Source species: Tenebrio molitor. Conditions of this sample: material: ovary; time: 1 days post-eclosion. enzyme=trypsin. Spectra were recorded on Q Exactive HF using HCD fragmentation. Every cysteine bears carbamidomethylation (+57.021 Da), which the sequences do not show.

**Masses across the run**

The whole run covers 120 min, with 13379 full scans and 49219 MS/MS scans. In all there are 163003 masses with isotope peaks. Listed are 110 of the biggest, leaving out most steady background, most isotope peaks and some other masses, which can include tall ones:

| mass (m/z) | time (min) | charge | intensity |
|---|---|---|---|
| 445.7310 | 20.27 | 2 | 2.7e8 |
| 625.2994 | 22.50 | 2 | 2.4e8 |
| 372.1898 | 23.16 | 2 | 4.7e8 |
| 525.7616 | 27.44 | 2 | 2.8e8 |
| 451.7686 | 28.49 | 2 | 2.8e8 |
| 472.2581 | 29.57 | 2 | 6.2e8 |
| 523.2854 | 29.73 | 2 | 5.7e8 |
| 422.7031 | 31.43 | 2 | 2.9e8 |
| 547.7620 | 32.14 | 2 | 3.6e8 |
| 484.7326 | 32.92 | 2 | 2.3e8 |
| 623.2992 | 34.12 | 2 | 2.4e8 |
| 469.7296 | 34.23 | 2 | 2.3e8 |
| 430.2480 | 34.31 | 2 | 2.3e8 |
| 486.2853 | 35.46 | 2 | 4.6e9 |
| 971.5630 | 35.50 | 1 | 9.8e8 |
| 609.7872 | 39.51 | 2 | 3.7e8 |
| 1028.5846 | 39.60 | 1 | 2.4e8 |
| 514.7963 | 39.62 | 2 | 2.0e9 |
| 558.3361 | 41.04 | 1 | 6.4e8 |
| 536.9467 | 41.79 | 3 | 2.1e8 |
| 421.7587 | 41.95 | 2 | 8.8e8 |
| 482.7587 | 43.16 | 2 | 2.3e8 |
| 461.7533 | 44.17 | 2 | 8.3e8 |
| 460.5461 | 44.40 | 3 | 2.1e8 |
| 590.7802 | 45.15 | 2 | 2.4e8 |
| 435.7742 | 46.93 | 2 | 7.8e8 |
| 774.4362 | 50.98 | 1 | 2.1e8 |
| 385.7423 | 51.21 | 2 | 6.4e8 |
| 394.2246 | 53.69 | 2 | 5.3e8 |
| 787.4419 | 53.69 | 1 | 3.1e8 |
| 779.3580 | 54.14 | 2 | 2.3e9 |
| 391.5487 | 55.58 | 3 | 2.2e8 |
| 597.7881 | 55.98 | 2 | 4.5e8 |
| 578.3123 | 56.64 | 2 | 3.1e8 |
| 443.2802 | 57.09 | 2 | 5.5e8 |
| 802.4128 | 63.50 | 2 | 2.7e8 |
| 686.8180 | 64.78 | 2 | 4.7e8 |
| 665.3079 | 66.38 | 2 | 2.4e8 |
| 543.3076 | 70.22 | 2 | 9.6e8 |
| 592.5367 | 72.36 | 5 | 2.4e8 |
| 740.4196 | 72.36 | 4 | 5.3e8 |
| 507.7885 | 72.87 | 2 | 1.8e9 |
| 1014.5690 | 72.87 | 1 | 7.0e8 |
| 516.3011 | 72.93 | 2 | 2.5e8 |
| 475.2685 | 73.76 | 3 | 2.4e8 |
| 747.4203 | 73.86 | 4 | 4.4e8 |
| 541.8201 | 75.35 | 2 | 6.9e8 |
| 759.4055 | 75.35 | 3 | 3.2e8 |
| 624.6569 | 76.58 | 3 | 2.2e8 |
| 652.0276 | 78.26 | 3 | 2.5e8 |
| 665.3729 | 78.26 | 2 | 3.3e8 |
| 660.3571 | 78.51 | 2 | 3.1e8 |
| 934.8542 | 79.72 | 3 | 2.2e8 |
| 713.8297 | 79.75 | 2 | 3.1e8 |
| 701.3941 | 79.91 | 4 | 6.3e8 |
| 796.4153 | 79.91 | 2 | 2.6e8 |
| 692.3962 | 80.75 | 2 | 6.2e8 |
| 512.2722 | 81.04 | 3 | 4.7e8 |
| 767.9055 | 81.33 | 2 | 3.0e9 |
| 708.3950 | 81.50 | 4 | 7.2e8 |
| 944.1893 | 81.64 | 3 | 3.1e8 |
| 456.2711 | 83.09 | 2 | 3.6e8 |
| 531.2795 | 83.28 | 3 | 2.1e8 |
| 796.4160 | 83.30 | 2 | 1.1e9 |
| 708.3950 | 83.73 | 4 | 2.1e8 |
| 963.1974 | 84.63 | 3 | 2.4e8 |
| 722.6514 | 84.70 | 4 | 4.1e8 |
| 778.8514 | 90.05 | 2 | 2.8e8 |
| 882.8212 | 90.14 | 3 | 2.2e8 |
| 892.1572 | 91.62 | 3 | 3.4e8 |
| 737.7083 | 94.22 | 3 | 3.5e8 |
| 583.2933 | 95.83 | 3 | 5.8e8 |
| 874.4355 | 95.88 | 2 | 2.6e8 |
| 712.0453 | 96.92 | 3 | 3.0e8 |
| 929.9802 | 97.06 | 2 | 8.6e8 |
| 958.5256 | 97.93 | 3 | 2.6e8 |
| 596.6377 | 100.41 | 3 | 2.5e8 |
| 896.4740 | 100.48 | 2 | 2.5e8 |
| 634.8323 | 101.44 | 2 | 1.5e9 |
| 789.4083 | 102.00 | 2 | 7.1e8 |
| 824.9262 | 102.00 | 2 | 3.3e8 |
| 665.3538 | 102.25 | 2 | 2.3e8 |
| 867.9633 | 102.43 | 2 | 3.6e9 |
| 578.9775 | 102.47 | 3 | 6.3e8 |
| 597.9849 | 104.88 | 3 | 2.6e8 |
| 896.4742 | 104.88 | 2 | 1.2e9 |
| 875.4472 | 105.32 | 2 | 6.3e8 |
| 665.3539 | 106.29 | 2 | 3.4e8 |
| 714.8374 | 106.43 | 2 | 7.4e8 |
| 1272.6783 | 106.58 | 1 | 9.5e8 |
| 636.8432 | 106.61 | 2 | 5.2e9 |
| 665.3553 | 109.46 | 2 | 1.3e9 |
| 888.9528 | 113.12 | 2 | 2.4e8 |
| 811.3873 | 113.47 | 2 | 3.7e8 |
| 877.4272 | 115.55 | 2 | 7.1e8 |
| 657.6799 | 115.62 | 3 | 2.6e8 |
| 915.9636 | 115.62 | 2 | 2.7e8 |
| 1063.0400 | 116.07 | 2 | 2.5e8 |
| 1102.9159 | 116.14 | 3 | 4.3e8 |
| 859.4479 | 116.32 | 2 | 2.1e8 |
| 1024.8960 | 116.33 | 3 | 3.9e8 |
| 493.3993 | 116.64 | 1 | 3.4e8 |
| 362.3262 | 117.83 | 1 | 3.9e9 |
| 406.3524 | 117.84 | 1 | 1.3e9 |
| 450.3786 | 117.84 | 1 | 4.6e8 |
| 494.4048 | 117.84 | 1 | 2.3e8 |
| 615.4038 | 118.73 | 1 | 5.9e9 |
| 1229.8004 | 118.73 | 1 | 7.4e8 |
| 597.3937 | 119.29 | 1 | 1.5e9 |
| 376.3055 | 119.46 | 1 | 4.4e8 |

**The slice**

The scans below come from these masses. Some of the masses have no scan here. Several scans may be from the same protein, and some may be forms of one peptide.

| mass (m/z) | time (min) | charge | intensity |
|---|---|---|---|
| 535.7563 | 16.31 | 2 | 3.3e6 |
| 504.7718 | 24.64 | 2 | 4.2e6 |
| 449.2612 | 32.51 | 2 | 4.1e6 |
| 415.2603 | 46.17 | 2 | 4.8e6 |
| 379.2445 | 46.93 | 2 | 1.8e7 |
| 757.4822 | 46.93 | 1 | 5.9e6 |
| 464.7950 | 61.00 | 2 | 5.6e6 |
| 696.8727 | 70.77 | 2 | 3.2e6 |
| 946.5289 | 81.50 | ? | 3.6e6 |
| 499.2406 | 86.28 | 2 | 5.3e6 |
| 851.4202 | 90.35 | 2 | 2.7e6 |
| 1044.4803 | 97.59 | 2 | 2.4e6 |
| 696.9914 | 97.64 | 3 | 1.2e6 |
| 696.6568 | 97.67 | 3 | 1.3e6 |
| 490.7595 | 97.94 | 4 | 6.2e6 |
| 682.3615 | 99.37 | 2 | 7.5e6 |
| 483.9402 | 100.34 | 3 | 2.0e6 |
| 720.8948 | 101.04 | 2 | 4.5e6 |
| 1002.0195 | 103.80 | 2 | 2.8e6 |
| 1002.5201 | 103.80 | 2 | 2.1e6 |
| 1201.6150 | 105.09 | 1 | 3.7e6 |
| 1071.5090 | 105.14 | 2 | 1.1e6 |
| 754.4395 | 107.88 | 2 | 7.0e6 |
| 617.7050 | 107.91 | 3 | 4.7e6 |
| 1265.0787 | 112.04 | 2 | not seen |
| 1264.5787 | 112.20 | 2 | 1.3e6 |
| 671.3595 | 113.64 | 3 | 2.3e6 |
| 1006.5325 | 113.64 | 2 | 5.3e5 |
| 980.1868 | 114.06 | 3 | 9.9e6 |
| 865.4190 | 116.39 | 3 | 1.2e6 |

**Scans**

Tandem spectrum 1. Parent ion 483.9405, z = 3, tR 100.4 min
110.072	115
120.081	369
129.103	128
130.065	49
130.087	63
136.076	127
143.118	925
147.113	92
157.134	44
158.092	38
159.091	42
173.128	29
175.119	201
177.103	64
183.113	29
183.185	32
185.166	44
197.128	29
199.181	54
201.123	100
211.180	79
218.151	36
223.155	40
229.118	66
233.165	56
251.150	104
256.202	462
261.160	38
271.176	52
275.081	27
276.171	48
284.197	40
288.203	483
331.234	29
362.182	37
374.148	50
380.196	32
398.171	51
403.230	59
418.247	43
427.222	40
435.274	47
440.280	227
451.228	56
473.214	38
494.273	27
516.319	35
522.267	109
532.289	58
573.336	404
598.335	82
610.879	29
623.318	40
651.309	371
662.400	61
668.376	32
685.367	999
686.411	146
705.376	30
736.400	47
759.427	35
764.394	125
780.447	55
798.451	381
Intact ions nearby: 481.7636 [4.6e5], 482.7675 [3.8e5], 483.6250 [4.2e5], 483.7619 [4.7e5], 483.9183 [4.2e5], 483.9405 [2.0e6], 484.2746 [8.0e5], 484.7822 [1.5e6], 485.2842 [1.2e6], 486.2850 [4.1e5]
Candidate: HLEAAEILGIDIR
ID confidence: almost certain
Source protein: Probable hydroxyacid-oxoacid transhydrogenase, mitochondrial (GEV33_005195, A0A8J6LF28)
Peak labels:
110.072: H immonium
158.092: y1-NH3+
175.119: y1+
223.155: a2+
251.150: b2+
271.176: y2-NH3+
284.197: int. ILG
288.203: y2+
362.182: b3-H2O+
380.196: b3+
403.230: y3+
451.228: b4+
494.273: a5+
516.319: y4+
522.267: b5+
573.336: y5+
623.318: a6+
651.309: b6+
736.400: a7+
764.394: b7+
Likely co-fragmented peptide: CGGVVFAAEEVLAK (3+, m/z 483.92): y1+ 147.113, y2+ 218.151, b3+ 275.081, y3+ 331.234, b4+ 374.148, b5+ 473.214, y7+ 759.427

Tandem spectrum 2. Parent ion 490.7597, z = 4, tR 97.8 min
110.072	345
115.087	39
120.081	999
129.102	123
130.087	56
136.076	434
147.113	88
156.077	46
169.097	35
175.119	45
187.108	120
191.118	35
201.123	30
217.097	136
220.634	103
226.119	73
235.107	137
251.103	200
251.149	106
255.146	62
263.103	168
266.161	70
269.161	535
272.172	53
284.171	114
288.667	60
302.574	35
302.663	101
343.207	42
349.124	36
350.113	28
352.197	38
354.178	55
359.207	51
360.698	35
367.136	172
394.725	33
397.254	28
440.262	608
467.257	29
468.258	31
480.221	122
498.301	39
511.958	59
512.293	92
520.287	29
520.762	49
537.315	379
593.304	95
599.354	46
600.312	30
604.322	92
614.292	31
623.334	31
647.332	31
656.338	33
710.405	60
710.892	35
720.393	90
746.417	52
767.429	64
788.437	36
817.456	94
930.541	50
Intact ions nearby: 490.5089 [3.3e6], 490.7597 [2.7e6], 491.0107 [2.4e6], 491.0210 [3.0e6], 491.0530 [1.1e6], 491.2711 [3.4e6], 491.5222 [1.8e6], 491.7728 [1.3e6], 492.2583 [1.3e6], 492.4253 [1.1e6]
Candidate: FDYPQQLHLAFTTLHK at M+1
ID confidence: almost certain
Source protein: E1 ubiquitin-activating enzyme (GEV33_010081, A0A8J6H6A9)
Peak labels:
110.072: H immonium
120.081: F immonium
129.102: y1-H2O+
130.087: y1-NH3+
136.076: Y immonium
147.113: y1+
235.107: a2+
263.103: b2+
266.161: y2-H2O+
284.171: y2+
352.197: int. TLH
354.178: int. PQQ
397.254: y3+
498.301: y4+
511.958: y13+++
512.293: y13+++ 13C
599.354: y5+
604.322: int. PQQLH
746.417: y6+
767.429: y13++
817.456: y7+
930.541: y8+

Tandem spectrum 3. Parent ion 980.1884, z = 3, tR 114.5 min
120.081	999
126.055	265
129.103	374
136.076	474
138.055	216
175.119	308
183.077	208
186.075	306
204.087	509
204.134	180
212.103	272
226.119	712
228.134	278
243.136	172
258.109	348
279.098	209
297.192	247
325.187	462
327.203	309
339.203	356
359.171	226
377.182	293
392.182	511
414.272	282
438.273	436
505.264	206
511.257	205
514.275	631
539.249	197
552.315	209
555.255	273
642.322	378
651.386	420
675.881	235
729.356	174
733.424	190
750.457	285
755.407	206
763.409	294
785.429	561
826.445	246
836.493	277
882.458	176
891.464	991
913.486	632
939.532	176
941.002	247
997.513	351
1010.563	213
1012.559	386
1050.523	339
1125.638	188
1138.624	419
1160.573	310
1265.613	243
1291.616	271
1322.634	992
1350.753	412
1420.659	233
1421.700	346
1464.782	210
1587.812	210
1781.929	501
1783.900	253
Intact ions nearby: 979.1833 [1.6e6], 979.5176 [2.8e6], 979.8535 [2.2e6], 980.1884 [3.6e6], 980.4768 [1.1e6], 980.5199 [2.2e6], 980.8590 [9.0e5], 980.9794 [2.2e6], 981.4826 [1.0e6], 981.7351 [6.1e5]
Candidate: IENGLSALGFDKNDIPQLVQGTLPQNR at M+1
ID confidence: highly likely
Source protein: Probable hydroxyacid-oxoacid transhydrogenase, mitochondrial (GEV33_005195, A0A8J6LF28)
Peak labels:
120.081: F immonium
175.119: y1+
243.136: b2+
339.203: int. IPQ
438.273: int. PQLV
514.275: y4+
675.881: y12++
729.356: b14-NH3++
785.429: y7+
913.486: y8+
1012.559: y9+
1125.638: y10+
1350.753: y12+
1587.812: b15+

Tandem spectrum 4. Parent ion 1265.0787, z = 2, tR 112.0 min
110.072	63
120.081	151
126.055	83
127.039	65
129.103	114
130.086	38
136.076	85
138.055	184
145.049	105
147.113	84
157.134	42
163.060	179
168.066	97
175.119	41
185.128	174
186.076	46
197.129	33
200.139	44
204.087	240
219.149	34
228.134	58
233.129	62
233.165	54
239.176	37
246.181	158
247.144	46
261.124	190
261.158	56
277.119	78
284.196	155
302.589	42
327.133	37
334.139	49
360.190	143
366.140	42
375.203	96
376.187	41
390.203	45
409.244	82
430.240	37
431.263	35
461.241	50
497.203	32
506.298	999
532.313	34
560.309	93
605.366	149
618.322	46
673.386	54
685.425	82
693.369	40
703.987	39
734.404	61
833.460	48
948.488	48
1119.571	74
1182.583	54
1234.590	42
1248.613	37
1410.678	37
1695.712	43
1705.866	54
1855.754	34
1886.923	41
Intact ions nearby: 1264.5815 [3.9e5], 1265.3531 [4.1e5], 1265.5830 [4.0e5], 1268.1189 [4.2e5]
Candidate: ALVFELCCN(+0.98)DADGNDVEVPYVK at M+1
ID confidence: more likely than not
Runners-up: ALVFELCCNDADGNDVEVPYVK at M+2 (less likely)
Source protein: E1 ubiquitin-activating enzyme (GEV33_010081, A0A8J6H6A9)
Peak labels, assuming the first:
120.081: F immonium
129.103: y1-H2O+
130.086: y1-NH3+
136.076: Y immonium
147.113: y1+
157.134: a2+
185.128: b2+
197.129: int. VP
219.149: int. VF-CO
233.129: int. PY-CO
246.181: y2+
247.144: int. VF
261.124: int. PY
277.119: int. FE
284.196: b3+
360.190: int. VPY
376.187: int. VFE
390.203: int. FEL
409.244: y3+
431.263: b4+
506.298: y4+
532.313: a5+
560.309: b5+
605.366: y5+
673.386: b6+
734.404: y6+
948.488: y8+
1119.571: y10+
1234.590: y11+
1695.712: y15+
1855.754: y16+

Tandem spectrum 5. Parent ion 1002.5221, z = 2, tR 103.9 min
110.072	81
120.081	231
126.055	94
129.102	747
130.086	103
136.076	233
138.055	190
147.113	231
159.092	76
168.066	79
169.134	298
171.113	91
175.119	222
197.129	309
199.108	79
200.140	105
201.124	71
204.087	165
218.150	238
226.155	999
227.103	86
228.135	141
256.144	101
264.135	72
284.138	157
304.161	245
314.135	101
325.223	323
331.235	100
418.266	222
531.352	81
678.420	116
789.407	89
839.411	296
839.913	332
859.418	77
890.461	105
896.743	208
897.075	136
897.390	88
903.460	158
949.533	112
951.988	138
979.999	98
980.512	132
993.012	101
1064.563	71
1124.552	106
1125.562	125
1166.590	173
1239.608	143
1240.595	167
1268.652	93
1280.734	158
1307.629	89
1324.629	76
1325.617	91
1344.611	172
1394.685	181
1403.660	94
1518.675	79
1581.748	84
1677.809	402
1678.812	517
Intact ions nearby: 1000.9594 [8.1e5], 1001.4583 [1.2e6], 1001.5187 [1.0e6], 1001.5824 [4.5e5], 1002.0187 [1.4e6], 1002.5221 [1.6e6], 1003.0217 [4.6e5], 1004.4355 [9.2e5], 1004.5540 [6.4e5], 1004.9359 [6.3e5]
Candidate: VPKPWSNEDAAEFLSLAK at M+2
ID confidence: almost certain
Source protein: E1 ubiquitin-activating enzyme (GEV33_010081, A0A8J6H6A9)
Peak labels:
120.081: F immonium
129.102: y1-H2O+
130.086: y1-NH3+
147.113: y1+
159.092: W immonium
169.134: a2+
197.129: b2+
200.140: y2-H2O+
201.124: y2-NH3+
218.150: y2+
325.223: b3+
331.235: y3+
418.266: y4+
531.352: y5+
678.420: y6+
839.411: y15++
839.913: y15++ 13C
903.460: y16++
949.533: y9+
951.988: y17++
993.012: parent-NH3++
1064.563: y10+
1324.629: b12+
1394.685: y13+
1677.809: y15+
1678.812: y15+ 13C

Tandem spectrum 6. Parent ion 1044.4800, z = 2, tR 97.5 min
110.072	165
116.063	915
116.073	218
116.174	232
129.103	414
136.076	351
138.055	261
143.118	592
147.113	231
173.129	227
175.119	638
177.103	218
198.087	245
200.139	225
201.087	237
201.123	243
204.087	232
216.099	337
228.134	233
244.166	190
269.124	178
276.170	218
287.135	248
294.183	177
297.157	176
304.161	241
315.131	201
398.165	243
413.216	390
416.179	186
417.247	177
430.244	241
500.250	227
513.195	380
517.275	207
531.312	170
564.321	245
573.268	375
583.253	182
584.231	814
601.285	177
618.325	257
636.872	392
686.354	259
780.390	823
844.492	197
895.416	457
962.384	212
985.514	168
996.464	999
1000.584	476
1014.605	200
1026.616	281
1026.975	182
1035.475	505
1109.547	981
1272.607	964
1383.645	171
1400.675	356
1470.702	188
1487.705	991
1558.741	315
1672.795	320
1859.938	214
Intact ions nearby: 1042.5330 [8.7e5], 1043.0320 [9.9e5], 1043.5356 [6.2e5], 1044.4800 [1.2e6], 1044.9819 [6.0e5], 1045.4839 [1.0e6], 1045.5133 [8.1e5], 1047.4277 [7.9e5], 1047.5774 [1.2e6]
Candidate: QSAENASQYLTDSEFLER
ID confidence: almost certain
Source protein: E1 ubiquitin-activating enzyme (GEV33_010081, A0A8J6H6A9)
Peak labels:
136.076: Y immonium
175.119: y1+
198.087: b2-H2O+
201.087: int. AE
216.099: b2+
269.124: b3-H2O+
287.135: b3+
304.161: y2+
315.131: int. AEN
398.165: b4-H2O+
416.179: b4+
417.247: y3+
513.195: b5-NH3+
564.321: y4+
583.253: b6-H2O+
584.231: b6-NH3+
780.390: y6+
895.416: y7+
962.384: b9-NH3+
996.464: y8+
1035.475: parent-H2O++
1109.547: y9+
1272.607: y10+
1383.645: y11-NH3+
1400.675: y11+
1487.705: y12+
1558.741: y13+
1672.795: y14+

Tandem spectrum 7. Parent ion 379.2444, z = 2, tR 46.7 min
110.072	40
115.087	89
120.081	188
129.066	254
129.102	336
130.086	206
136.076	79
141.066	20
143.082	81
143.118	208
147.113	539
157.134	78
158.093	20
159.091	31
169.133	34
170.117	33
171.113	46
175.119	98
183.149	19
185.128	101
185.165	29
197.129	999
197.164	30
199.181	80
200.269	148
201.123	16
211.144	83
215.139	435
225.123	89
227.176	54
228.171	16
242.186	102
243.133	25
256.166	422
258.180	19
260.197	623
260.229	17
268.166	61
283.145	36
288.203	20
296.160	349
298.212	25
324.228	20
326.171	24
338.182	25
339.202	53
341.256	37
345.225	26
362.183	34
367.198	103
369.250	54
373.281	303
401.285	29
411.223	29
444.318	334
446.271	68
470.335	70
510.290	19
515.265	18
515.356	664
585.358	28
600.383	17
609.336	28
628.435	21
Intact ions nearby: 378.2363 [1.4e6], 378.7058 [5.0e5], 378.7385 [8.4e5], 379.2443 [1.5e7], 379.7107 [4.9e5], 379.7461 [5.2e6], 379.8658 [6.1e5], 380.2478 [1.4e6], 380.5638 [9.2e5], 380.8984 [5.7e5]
Candidate: ELAALLK
ID confidence: highly likely
Peak labels:
115.087: int. AA-CO
129.102: y1-H2O+
130.086: y1-NH3+
143.082: int. AA
147.113: y1+
157.134: int. LA-CO
185.128: int. LA
199.181: int. LL-CO
215.139: a2+
225.123: b2-H2O+
227.176: int. LL
242.186: y2-H2O+
243.133: b2+
256.166: int. LAA
258.180: y5++
260.197: y2+
296.160: b3-H2O+
298.212: int. ALL
367.198: b4-H2O+
369.250: int. LAAL
373.281: y3+
444.318: y4+
515.356: y5+
628.435: y6+

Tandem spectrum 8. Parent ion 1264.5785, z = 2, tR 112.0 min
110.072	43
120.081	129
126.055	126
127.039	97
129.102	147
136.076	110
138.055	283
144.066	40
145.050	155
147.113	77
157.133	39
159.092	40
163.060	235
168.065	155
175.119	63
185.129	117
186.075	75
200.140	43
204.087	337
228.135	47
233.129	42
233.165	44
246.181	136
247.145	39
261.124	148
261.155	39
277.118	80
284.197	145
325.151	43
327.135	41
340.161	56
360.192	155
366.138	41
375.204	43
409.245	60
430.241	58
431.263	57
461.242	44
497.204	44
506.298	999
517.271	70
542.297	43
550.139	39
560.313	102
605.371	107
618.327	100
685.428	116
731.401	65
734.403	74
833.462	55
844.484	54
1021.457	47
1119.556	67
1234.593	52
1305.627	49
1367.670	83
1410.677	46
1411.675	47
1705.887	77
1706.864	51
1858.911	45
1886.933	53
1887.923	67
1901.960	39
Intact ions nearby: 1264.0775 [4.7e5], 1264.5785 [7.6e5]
Candidate: ALVFELCCNDADGNDVEVPYVK at M+1
ID confidence: almost certain
Source protein: E1 ubiquitin-activating enzyme (GEV33_010081, A0A8J6H6A9)
Peak labels:
120.081: F immonium
129.102: y1-H2O+
136.076: Y immonium
147.113: y1+
157.133: a2+
185.129: b2+
246.181: y2+
284.197: b3+
360.192: int. VPY
409.245: y3+
431.263: b4+
506.298: y4+
542.297: b5-H2O+
550.139: int. CCND
560.313: b5+
605.371: y5+
734.403: y6+
1119.556: y10+
1234.593: y11+
1305.627: y12+

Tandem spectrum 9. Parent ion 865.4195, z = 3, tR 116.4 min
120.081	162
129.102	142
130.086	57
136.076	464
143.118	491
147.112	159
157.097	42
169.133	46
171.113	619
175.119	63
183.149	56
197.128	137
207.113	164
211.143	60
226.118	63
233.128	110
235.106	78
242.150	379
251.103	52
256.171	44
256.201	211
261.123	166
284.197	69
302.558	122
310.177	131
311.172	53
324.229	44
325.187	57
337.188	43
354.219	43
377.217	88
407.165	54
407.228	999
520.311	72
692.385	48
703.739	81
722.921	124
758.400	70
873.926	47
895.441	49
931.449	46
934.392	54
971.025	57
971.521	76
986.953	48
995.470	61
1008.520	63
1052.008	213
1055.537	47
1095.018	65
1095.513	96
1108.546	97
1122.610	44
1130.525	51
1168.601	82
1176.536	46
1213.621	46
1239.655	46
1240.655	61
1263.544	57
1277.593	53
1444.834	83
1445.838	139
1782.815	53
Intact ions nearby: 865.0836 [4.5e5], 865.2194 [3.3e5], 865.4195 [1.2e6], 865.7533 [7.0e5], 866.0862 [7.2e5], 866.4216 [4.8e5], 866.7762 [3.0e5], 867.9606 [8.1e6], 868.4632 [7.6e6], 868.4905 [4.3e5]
Candidate: VAAYSGFDVFCHALESFTAIPYK at M+1
ID confidence: highly likely
Source protein: Probable hydroxyacid-oxoacid transhydrogenase, mitochondrial (GEV33_005195, A0A8J6LF28)
Peak labels:
120.081: F immonium
129.102: y1-H2O+
130.086: y1-NH3+
136.076: Y immonium
143.118: a2+
147.112: y1+
171.113: b2+
183.149: int. IP-CO
207.113: int. AY-CO
211.143: int. IP
233.128: int. PY-CO
235.106: int. AY
242.150: b3+
251.103: int. YS
261.123: int. PY
310.177: y2+
407.228: y3+
520.311: y4+
1055.537: y9+
1095.018: y19++
1095.513: y19++ 13C
1239.655: y11+
1240.655: y11+ 13C

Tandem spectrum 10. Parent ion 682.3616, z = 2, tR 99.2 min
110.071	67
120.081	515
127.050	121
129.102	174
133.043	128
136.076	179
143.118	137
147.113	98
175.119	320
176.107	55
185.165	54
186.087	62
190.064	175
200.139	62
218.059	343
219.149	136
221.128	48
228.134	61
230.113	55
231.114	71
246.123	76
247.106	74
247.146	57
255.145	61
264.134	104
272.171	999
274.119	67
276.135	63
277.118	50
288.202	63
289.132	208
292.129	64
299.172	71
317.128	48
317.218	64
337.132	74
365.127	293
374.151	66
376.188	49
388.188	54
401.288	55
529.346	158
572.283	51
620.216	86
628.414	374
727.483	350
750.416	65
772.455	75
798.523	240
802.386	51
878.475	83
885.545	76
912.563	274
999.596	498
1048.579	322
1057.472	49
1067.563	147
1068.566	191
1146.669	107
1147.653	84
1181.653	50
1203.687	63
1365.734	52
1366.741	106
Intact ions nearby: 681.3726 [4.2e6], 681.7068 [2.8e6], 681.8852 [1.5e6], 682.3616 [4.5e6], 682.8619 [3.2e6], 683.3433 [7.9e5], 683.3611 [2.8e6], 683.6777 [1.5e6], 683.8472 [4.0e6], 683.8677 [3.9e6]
Candidate: CGFSNAVVQILR
ID confidence: almost certain
Source protein: Glutaredoxin-related protein 5, mitochondrial (GEV33_008649, A0A8J6HH51)
Peak labels:
120.081: F immonium
133.043: a1+
175.119: y1+
186.087: int. NA
190.064: a2+
200.139: int. VQ-CO
218.059: b2+
228.134: int. VQ
274.119: int. GFS-H2O
288.202: y2+
292.129: int. GFS
337.132: a3+
365.127: b3+
401.288: y3+
529.346: y4+
620.216: b6-NH3+
628.414: y5+
727.483: y6+
798.523: y7+
912.563: y8+
999.596: y9+
1146.669: y10+
1203.687: y11+

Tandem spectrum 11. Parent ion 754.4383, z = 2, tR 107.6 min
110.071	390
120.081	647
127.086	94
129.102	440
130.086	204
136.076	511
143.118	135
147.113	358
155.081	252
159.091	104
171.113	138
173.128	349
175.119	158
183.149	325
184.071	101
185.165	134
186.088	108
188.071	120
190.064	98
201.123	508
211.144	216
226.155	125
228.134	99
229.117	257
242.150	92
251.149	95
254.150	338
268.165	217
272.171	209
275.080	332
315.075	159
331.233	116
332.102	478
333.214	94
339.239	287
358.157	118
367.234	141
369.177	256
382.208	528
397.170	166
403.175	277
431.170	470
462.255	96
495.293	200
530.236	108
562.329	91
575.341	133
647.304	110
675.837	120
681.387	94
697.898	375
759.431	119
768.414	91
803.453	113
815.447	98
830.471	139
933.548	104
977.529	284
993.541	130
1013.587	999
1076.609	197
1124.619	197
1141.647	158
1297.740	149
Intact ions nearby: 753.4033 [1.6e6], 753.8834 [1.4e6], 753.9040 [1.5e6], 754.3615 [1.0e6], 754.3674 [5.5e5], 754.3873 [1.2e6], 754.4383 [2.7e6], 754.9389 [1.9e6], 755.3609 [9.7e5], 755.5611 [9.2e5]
Candidate: LPGVQPIEVLESVK
ID confidence: almost certain
Source protein: E1 ubiquitin-activating enzyme (GEV33_010081, A0A8J6H6A9)
Peak labels:
129.102: y1-H2O+
130.086: y1-NH3+
147.113: y1+
183.149: a2+
211.144: b2+
254.150: int. PGV
268.165: b3+
333.214: y3+
339.239: a4+
367.234: b4+
382.208: int. PGVQ
462.255: y4+
495.293: b5+
575.341: y5+
681.387: int. PIEVLE
697.898: y13++
803.453: y7+
933.548: b9+
1013.587: y9+
1124.619: y10-NH3+
1141.647: y10+
1297.740: y12+

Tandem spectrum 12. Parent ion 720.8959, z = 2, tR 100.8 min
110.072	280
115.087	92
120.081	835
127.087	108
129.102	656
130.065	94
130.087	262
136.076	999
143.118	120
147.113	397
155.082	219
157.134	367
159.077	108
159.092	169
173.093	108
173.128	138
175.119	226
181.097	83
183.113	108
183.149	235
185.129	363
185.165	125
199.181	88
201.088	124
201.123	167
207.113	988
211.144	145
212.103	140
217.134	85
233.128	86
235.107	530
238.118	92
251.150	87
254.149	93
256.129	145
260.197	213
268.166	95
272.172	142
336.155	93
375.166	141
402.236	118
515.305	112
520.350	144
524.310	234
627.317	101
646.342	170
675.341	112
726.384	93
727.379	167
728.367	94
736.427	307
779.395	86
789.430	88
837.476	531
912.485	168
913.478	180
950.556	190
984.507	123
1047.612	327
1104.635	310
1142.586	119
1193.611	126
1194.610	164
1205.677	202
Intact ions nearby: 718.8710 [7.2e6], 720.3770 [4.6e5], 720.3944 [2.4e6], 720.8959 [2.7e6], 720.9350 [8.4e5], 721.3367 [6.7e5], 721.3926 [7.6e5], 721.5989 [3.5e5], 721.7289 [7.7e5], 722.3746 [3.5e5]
Candidate: AYTGPLTSEFILK at M+1
ID confidence: almost certain
Source protein: E1 ubiquitin-activating enzyme (GEV33_010081, A0A8J6H6A9)
Peak labels:
120.081: F immonium
127.087: int. GP-CO
129.102: y1-H2O+
130.087: y1-NH3+
136.076: Y immonium
147.113: y1+
155.082: int. GP
159.077: int. TG
183.149: int. PL-CO
207.113: a2+
211.144: int. PL
235.107: b2+
238.118: int. TGP-H2O
256.129: int. TGP
260.197: y2+
268.166: int. GPL
336.155: b3+
375.166: b4-H2O+
515.305: y9-H2O++
520.350: y4+
524.310: y9++
736.427: y6+
837.476: y7+
950.556: y8+
1047.612: y9+
1104.635: y10+
1205.677: y11+

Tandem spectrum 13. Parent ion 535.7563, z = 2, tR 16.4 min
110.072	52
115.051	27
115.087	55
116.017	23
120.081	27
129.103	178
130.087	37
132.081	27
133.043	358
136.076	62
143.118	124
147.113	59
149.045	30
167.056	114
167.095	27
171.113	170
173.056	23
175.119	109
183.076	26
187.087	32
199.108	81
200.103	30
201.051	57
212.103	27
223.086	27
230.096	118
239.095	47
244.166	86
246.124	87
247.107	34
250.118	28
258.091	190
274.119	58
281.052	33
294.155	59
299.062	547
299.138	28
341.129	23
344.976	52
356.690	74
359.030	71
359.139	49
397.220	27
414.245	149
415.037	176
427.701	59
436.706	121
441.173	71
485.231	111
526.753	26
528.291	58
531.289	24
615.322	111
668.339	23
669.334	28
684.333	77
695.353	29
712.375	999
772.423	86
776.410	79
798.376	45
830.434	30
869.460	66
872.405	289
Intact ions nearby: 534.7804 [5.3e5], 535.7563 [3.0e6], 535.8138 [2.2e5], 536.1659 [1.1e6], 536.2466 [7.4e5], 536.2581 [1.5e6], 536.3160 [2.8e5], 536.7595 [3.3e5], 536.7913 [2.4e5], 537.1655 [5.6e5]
Candidate: TPCPSNPAAR
ID confidence: almost certain
Source protein: Probable hydroxyacid-oxoacid transhydrogenase, mitochondrial (GEV33_005195, A0A8J6LF28)
Peak labels:
133.043: C(cam) immonium
171.113: a2+
175.119: y1+
199.108: b2+
212.103: int. NP
230.096: int. PC-CO
258.091: int. PC
299.138: int. PSN
341.129: b3-H2O+
356.690: y7++
359.139: b3+
397.220: y4-NH3+
414.245: y4+
427.701: y8-H2O++
436.706: y8++
485.231: y9++
526.753: parent-H2O++
528.291: y5+
615.322: y6+
695.353: y7-NH3+
712.375: y7+
872.405: y8+

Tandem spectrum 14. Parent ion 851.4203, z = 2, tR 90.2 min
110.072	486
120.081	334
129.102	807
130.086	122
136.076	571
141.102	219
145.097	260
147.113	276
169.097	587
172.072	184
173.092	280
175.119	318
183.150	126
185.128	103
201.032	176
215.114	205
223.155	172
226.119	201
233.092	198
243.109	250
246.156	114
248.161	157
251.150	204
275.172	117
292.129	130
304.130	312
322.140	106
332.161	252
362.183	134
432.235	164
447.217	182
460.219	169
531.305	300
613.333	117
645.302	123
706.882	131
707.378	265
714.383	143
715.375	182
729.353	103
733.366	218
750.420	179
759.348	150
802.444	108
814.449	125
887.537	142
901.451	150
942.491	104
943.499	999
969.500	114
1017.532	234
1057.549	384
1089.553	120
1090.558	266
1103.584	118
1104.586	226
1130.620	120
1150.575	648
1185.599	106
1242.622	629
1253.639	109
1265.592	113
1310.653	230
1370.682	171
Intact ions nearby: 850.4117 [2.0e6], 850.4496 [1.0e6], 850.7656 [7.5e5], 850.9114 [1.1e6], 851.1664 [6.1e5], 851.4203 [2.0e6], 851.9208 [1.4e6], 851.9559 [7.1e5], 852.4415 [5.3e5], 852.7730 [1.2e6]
Candidate: PAYQGQNPISDVWAR
ID confidence: almost certain
Source protein: Probable hydroxyacid-oxoacid transhydrogenase, mitochondrial (GEV33_005195, A0A8J6LF28)
Peak labels:
136.076: Y immonium
141.102: a2+
169.097: b2+
175.119: y1+
246.156: y2+
332.161: b3+
432.235: y3+
460.219: b4+
531.305: y4+
645.302: b6+
733.366: y6+
759.348: b7+
943.499: y8+
1057.549: y9+
1185.599: y10+
1242.622: y11+
1370.682: y12+

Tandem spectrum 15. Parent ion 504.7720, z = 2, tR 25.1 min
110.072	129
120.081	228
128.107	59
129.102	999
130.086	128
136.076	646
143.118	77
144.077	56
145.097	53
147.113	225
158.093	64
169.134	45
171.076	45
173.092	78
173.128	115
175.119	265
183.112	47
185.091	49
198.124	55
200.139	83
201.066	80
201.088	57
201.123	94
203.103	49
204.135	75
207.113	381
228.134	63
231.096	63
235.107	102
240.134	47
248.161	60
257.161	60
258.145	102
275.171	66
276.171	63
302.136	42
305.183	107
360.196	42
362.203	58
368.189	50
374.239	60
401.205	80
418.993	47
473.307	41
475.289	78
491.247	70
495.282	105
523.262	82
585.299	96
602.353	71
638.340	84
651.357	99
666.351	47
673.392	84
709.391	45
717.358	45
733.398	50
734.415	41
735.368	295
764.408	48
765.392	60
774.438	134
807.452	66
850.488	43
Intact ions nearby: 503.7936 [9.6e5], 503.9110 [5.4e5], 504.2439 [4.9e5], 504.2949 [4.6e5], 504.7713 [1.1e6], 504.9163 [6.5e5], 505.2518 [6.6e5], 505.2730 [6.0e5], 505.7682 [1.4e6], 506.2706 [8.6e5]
Candidate: AYTAEVVQK
ID confidence: almost certain
Source protein: E1 ubiquitin-activating enzyme (GEV33_010081, A0A8J6H6A9)
Peak labels:
129.102: y1-H2O+
130.086: y1-NH3+
136.076: Y immonium
147.113: y1+
207.113: a2+
235.107: b2+
257.161: y2-H2O+
258.145: y2-NH3+
275.171: y2+
302.136: int. TAE
374.239: y3+
401.205: int. TAEV
473.307: y4+
602.353: y5+
673.392: y6+
774.438: y7+

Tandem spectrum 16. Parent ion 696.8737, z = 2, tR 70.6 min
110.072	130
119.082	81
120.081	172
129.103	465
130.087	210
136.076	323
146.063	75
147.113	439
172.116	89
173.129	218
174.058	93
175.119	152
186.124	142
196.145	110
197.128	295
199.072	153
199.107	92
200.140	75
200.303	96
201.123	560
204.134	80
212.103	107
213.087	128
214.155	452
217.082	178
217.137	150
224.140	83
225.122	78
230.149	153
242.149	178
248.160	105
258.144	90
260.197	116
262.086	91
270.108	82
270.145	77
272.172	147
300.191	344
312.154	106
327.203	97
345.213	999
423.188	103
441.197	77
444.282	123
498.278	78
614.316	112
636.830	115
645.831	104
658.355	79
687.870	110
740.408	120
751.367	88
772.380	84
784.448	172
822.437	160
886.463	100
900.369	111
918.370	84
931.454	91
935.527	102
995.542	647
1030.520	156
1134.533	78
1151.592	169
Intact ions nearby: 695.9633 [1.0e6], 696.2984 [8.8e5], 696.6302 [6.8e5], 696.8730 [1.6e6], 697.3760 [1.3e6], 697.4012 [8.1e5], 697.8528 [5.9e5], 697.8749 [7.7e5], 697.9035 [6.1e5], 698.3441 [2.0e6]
Candidate: QLSELNTYVPTK
ID confidence: almost certain
Source protein: E1 ubiquitin-activating enzyme (GEV33_010081, A0A8J6H6A9)
Peak labels:
129.103: y1-H2O+
130.087: y1-NH3+
136.076: Y immonium
147.113: y1+
214.155: a2+
224.140: b2-H2O+
225.122: b2-NH3+
230.149: y2-H2O+
242.149: b2+
248.160: y2+
312.154: b3-NH3+
327.203: y3-H2O+
345.213: y3+
441.197: b4-NH3+
444.282: y4+
687.870: parent-H2O++
822.437: y7+
931.454: b8-H2O+
935.527: y8+
1030.520: b9-H2O+
1151.592: y10+

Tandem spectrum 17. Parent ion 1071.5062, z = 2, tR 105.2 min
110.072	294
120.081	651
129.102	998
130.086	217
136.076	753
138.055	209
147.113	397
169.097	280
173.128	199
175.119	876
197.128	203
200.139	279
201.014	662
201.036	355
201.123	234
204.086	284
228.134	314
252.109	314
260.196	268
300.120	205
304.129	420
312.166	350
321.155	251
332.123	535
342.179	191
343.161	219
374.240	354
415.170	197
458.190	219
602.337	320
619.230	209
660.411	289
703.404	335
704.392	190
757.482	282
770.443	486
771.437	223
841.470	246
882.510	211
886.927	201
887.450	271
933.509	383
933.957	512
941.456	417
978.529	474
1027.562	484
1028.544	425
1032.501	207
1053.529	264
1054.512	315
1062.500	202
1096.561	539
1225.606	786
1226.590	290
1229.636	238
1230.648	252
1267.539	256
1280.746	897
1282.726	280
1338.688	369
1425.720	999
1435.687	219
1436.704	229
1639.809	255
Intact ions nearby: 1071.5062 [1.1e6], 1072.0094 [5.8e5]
Candidate: TGPSDTFNDEVFQSEINLK at M+1
ID confidence: highly likely
Source protein: Glutaredoxin-related protein 5, mitochondrial (GEV33_008649, A0A8J6HH51)
Peak labels:
120.081: F immonium
129.102: y1-H2O+
130.086: y1-NH3+
147.113: y1+
228.134: a3+
260.196: y2+
343.161: b4+
374.240: y3+
458.190: b5+
703.404: y6+
978.529: y8+
1062.500: parent-NH3++
1435.687: y12+

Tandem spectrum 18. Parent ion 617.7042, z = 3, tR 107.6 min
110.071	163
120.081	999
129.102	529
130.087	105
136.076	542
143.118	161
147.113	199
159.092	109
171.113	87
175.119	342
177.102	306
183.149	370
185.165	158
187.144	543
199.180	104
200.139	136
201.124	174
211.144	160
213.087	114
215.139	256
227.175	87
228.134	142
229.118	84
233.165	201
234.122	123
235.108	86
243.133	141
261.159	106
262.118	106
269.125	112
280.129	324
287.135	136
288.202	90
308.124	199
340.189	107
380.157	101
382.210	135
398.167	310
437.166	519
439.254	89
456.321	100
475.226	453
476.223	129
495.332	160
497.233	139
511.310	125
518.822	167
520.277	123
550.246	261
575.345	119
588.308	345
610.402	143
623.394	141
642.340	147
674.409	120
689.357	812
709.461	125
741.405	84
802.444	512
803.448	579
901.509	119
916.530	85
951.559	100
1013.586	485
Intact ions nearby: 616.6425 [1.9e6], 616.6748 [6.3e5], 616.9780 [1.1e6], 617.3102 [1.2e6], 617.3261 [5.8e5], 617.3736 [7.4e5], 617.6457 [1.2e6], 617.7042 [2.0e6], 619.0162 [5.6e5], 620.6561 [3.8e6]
Candidate: TIKLPGVQPIEVLESVK at M+1
ID confidence: almost certain
Source protein: E1 ubiquitin-activating enzyme (GEV33_010081, A0A8J6H6A9)
Peak labels:
129.102: y1-H2O+
130.087: y1-NH3+
147.113: y1+
187.144: a2+
215.139: b2+
456.321: b4+
575.345: y5+
610.402: b6+
674.409: y6+
709.461: b7+
803.448: y7+
916.530: y8+
1013.586: y9+

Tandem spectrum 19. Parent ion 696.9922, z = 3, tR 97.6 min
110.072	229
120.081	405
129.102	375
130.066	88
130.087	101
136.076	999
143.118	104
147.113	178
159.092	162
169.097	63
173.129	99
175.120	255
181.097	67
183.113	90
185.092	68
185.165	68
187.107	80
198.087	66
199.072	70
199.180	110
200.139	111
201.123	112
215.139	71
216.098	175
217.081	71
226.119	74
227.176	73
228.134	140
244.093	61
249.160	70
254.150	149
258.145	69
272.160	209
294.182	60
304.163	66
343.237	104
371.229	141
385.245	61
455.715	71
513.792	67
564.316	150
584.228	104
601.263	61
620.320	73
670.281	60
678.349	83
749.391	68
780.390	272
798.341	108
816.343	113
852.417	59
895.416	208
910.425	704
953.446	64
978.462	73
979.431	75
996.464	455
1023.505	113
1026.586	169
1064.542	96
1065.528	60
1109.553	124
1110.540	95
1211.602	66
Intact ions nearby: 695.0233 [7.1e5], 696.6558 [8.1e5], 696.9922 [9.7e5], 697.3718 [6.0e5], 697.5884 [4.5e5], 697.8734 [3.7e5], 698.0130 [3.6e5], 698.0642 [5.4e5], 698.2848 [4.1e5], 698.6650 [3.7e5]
Candidate: QSAENASQYLTDSEFLER at M+1
ID confidence: almost certain
Source protein: E1 ubiquitin-activating enzyme (GEV33_010081, A0A8J6H6A9)
Peak labels:
120.081: F immonium
136.076: Y immonium
175.120: y1+
198.087: b2-H2O+
199.072: b2-NH3+
215.139: int. LT
216.098: b2+
217.081: int. TD
244.093: int. EN
304.163: y2+
564.316: y4+
584.228: b6-NH3+
601.263: b6+
670.281: b7-H2O+
780.390: y6+
798.341: b8-H2O+
816.343: b8+
895.416: y7+
978.462: y8-H2O+
979.431: b9+
996.464: y8+
1109.553: y9+

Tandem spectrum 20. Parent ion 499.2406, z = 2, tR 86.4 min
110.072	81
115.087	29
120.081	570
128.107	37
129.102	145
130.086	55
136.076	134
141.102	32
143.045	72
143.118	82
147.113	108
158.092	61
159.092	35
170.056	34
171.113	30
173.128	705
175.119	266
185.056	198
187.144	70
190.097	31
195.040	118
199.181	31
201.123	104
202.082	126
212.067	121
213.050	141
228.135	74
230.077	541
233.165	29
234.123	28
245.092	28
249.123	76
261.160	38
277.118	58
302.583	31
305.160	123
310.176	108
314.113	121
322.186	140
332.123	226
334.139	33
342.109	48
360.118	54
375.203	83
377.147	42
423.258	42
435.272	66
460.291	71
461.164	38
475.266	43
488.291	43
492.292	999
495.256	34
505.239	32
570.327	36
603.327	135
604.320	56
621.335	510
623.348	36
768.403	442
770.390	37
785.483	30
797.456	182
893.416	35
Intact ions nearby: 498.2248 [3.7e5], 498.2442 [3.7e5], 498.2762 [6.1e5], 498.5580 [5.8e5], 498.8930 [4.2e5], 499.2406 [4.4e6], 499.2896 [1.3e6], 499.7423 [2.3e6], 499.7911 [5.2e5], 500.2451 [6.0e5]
Candidate: DNFEGLFR
ID confidence: almost certain
Source protein: E1 ubiquitin-activating enzyme (GEV33_010081, A0A8J6H6A9)
Peak labels:
120.081: F immonium
143.118: int. GL-CO
158.092: y1-NH3+
171.113: int. GL
175.119: y1+
202.082: a2+
212.067: b2-H2O+
213.050: b2-NH3+
230.077: b2+
233.165: int. LF-CO
249.123: int. FE-CO
261.160: int. LF
277.118: int. FE
305.160: y2-NH3+
322.186: y2+
334.139: int. FEG
360.118: b3-NH3+
377.147: b3+
435.272: y3+
475.266: y4-NH3+
492.292: y4+
603.327: y5-H2O+
621.335: y5+
768.403: y6+

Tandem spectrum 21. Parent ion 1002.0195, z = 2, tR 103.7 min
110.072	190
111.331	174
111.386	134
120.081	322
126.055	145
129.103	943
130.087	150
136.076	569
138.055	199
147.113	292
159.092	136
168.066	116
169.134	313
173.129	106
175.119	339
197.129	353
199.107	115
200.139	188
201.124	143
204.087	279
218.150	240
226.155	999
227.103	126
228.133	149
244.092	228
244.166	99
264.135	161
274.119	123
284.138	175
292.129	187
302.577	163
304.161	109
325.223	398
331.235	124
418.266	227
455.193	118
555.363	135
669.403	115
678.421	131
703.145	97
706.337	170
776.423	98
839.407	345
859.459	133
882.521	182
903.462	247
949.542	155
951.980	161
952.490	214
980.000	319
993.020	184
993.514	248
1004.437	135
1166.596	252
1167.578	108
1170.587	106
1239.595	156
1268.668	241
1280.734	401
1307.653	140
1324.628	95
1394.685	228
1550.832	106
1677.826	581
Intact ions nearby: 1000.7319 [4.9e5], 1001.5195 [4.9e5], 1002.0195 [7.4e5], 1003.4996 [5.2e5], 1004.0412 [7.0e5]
Candidate: VPKPWSNEDAAEFLSLAK at M+1
ID confidence: almost certain
Source protein: E1 ubiquitin-activating enzyme (GEV33_010081, A0A8J6H6A9)
Peak labels:
120.081: F immonium
129.103: y1-H2O+
130.087: y1-NH3+
147.113: y1+
159.092: W immonium
169.134: a2+
197.129: b2+
200.139: y2-H2O+
201.124: y2-NH3+
218.150: y2+
325.223: b3+
331.235: y3+
418.266: y4+
678.421: y6+
839.407: y15++
903.462: y16++
949.542: y9+
951.980: y17++
952.490: y17++ 13C
993.020: parent-NH3++
993.514: parent-NH3++ 13C
1307.653: y12+
1324.628: b12+
1394.685: y13+
1677.826: y15+

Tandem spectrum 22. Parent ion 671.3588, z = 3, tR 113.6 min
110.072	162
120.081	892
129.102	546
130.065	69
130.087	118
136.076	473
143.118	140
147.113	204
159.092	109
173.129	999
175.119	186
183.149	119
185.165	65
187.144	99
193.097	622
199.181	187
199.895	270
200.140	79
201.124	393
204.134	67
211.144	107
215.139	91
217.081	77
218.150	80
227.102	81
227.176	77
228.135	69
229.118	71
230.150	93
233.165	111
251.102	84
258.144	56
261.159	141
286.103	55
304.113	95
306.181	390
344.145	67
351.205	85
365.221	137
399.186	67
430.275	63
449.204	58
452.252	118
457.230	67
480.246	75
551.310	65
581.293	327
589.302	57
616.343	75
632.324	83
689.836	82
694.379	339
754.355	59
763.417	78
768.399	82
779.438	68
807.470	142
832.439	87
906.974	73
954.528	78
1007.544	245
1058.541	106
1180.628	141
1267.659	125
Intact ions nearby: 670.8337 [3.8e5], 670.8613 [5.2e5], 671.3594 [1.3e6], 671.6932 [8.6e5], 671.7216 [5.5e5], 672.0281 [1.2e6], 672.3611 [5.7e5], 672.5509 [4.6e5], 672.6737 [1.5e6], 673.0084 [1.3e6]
Candidate: SLTDSLKSPEFLITDFAK
ID confidence: almost certain
Source protein: E1 ubiquitin-activating enzyme (GEV33_010081, A0A8J6H6A9)
Peak labels:
120.081: F immonium
129.102: y1-H2O+
130.087: y1-NH3+
147.113: y1+
173.129: a2+
187.144: int. LT-CO
199.181: int. LI-CO
200.140: y2-H2O+
201.124: b2+
215.139: int. LT
217.081: int. TD
218.150: y2+
227.102: int. PE
227.176: int. LI
233.165: int. FL-CO
261.159: int. FL
286.103: int. TDS-H2O
304.113: int. TDS
365.221: y3+
399.186: b4-H2O+
480.246: y4+
581.293: y5+
694.379: y6+
807.470: y7+
832.439: b8+
954.528: y8+
1058.541: b10+
1180.628: y10+
1267.659: y11+

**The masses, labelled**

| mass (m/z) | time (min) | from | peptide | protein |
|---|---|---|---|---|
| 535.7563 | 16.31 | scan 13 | TPCPSNPAAR | Probable hydroxyacid-oxoacid transhydrogenase, mitochondrial (A0A8J6LF28) |
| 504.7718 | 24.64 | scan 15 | AYTAEVVQK | E1 ubiquitin-activating enzyme (A0A8J6H6A9) |
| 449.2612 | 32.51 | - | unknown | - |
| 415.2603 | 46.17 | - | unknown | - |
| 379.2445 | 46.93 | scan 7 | ELAALLK | - |
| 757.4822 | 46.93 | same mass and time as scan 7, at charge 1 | ELAALLK | - |
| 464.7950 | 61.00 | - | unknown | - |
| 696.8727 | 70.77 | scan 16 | QLSELNTYVPTK | E1 ubiquitin-activating enzyme (A0A8J6H6A9) |
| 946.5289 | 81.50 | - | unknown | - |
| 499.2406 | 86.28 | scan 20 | DNFEGLFR | E1 ubiquitin-activating enzyme (A0A8J6H6A9) |
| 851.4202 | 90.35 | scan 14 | PAYQGQNPISDVWAR | Probable hydroxyacid-oxoacid transhydrogenase, mitochondrial (A0A8J6LF28) |
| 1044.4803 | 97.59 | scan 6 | QSAENASQYLTDSEFLER | E1 ubiquitin-activating enzyme (A0A8J6H6A9) |
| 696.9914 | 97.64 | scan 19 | QSAENASQYLTDSEFLER at M+1 | E1 ubiquitin-activating enzyme (A0A8J6H6A9) |
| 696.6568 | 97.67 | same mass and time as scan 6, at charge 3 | QSAENASQYLTDSEFLER | E1 ubiquitin-activating enzyme (A0A8J6H6A9) |
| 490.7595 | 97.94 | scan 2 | FDYPQQLHLAFTTLHK at M+1 | E1 ubiquitin-activating enzyme (A0A8J6H6A9) |
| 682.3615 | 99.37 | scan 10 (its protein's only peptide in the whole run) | CGFSNAVVQILR | Glutaredoxin-related protein 5, mitochondrial (A0A8J6HH51) (rests on one peptide) |
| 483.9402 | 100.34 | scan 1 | HLEAAEILGIDIR | Probable hydroxyacid-oxoacid transhydrogenase, mitochondrial (A0A8J6LF28) |
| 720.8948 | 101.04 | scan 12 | AYTGPLTSEFILK at M+1 | E1 ubiquitin-activating enzyme (A0A8J6H6A9) |
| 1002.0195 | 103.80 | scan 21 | VPKPWSNEDAAEFLSLAK at M+1 | E1 ubiquitin-activating enzyme (A0A8J6H6A9) |
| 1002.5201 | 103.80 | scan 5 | VPKPWSNEDAAEFLSLAK at M+2 | E1 ubiquitin-activating enzyme (A0A8J6H6A9) |
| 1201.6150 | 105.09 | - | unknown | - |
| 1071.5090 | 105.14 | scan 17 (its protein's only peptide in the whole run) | TGPSDTFNDEVFQSEINLK at M+1 | Glutaredoxin-related protein 5, mitochondrial (A0A8J6HH51) (rests on one peptide) |
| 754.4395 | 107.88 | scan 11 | LPGVQPIEVLESVK | E1 ubiquitin-activating enzyme (A0A8J6H6A9) |
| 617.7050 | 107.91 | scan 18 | TIKLPGVQPIEVLESVK at M+1 | E1 ubiquitin-activating enzyme (A0A8J6H6A9) |
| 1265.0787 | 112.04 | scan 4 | ALVFELCCN(+0.98)DADGNDVEVPYVK at M+1 (uncertain) | E1 ubiquitin-activating enzyme (A0A8J6H6A9) |
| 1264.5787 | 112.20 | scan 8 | ALVFELCCNDADGNDVEVPYVK at M+1 | E1 ubiquitin-activating enzyme (A0A8J6H6A9) |
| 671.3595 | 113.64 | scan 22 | SLTDSLKSPEFLITDFAK | E1 ubiquitin-activating enzyme (A0A8J6H6A9) |
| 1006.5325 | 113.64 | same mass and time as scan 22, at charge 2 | SLTDSLKSPEFLITDFAK | E1 ubiquitin-activating enzyme (A0A8J6H6A9) |
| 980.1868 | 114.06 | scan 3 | IENGLSALGFDKNDIPQLVQGTLPQNR at M+1 | Probable hydroxyacid-oxoacid transhydrogenase, mitochondrial (A0A8J6LF28) |
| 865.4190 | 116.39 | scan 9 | VAAYSGFDVFCHALESFTAIPYK at M+1 | Probable hydroxyacid-oxoacid transhydrogenase, mitochondrial (A0A8J6LF28) |

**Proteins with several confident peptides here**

- Scans 1, 3, 9, 13 and 14: 5 peptides of Probable hydroxyacid-oxoacid transhydrogenase, mitochondrial (GEV33_005195, A0A8J6LF28). These scans cover residues 886-908, 911-935, 1031-1043 and 1067-1093 of its 1118 residues.
- Scans 2, 4, 5, 6, 8, 11, 12, 15, 16, 18, 19, 20, 21 and 22: 11 peptides of E1 ubiquitin-activating enzyme (GEV33_010081, A0A8J6H6A9). These scans cover residues 331-355, 502-535, 543-560, 947-989, 1082-1090 and 1325-1346 of its 1350 residues.
- Scans 10 and 17: 2 peptides of Glutaredoxin-related protein 5, mitochondrial (GEV33_008649, A0A8J6HH51). These scans cover residues 53-64 and 905-923 of its 1296 residues.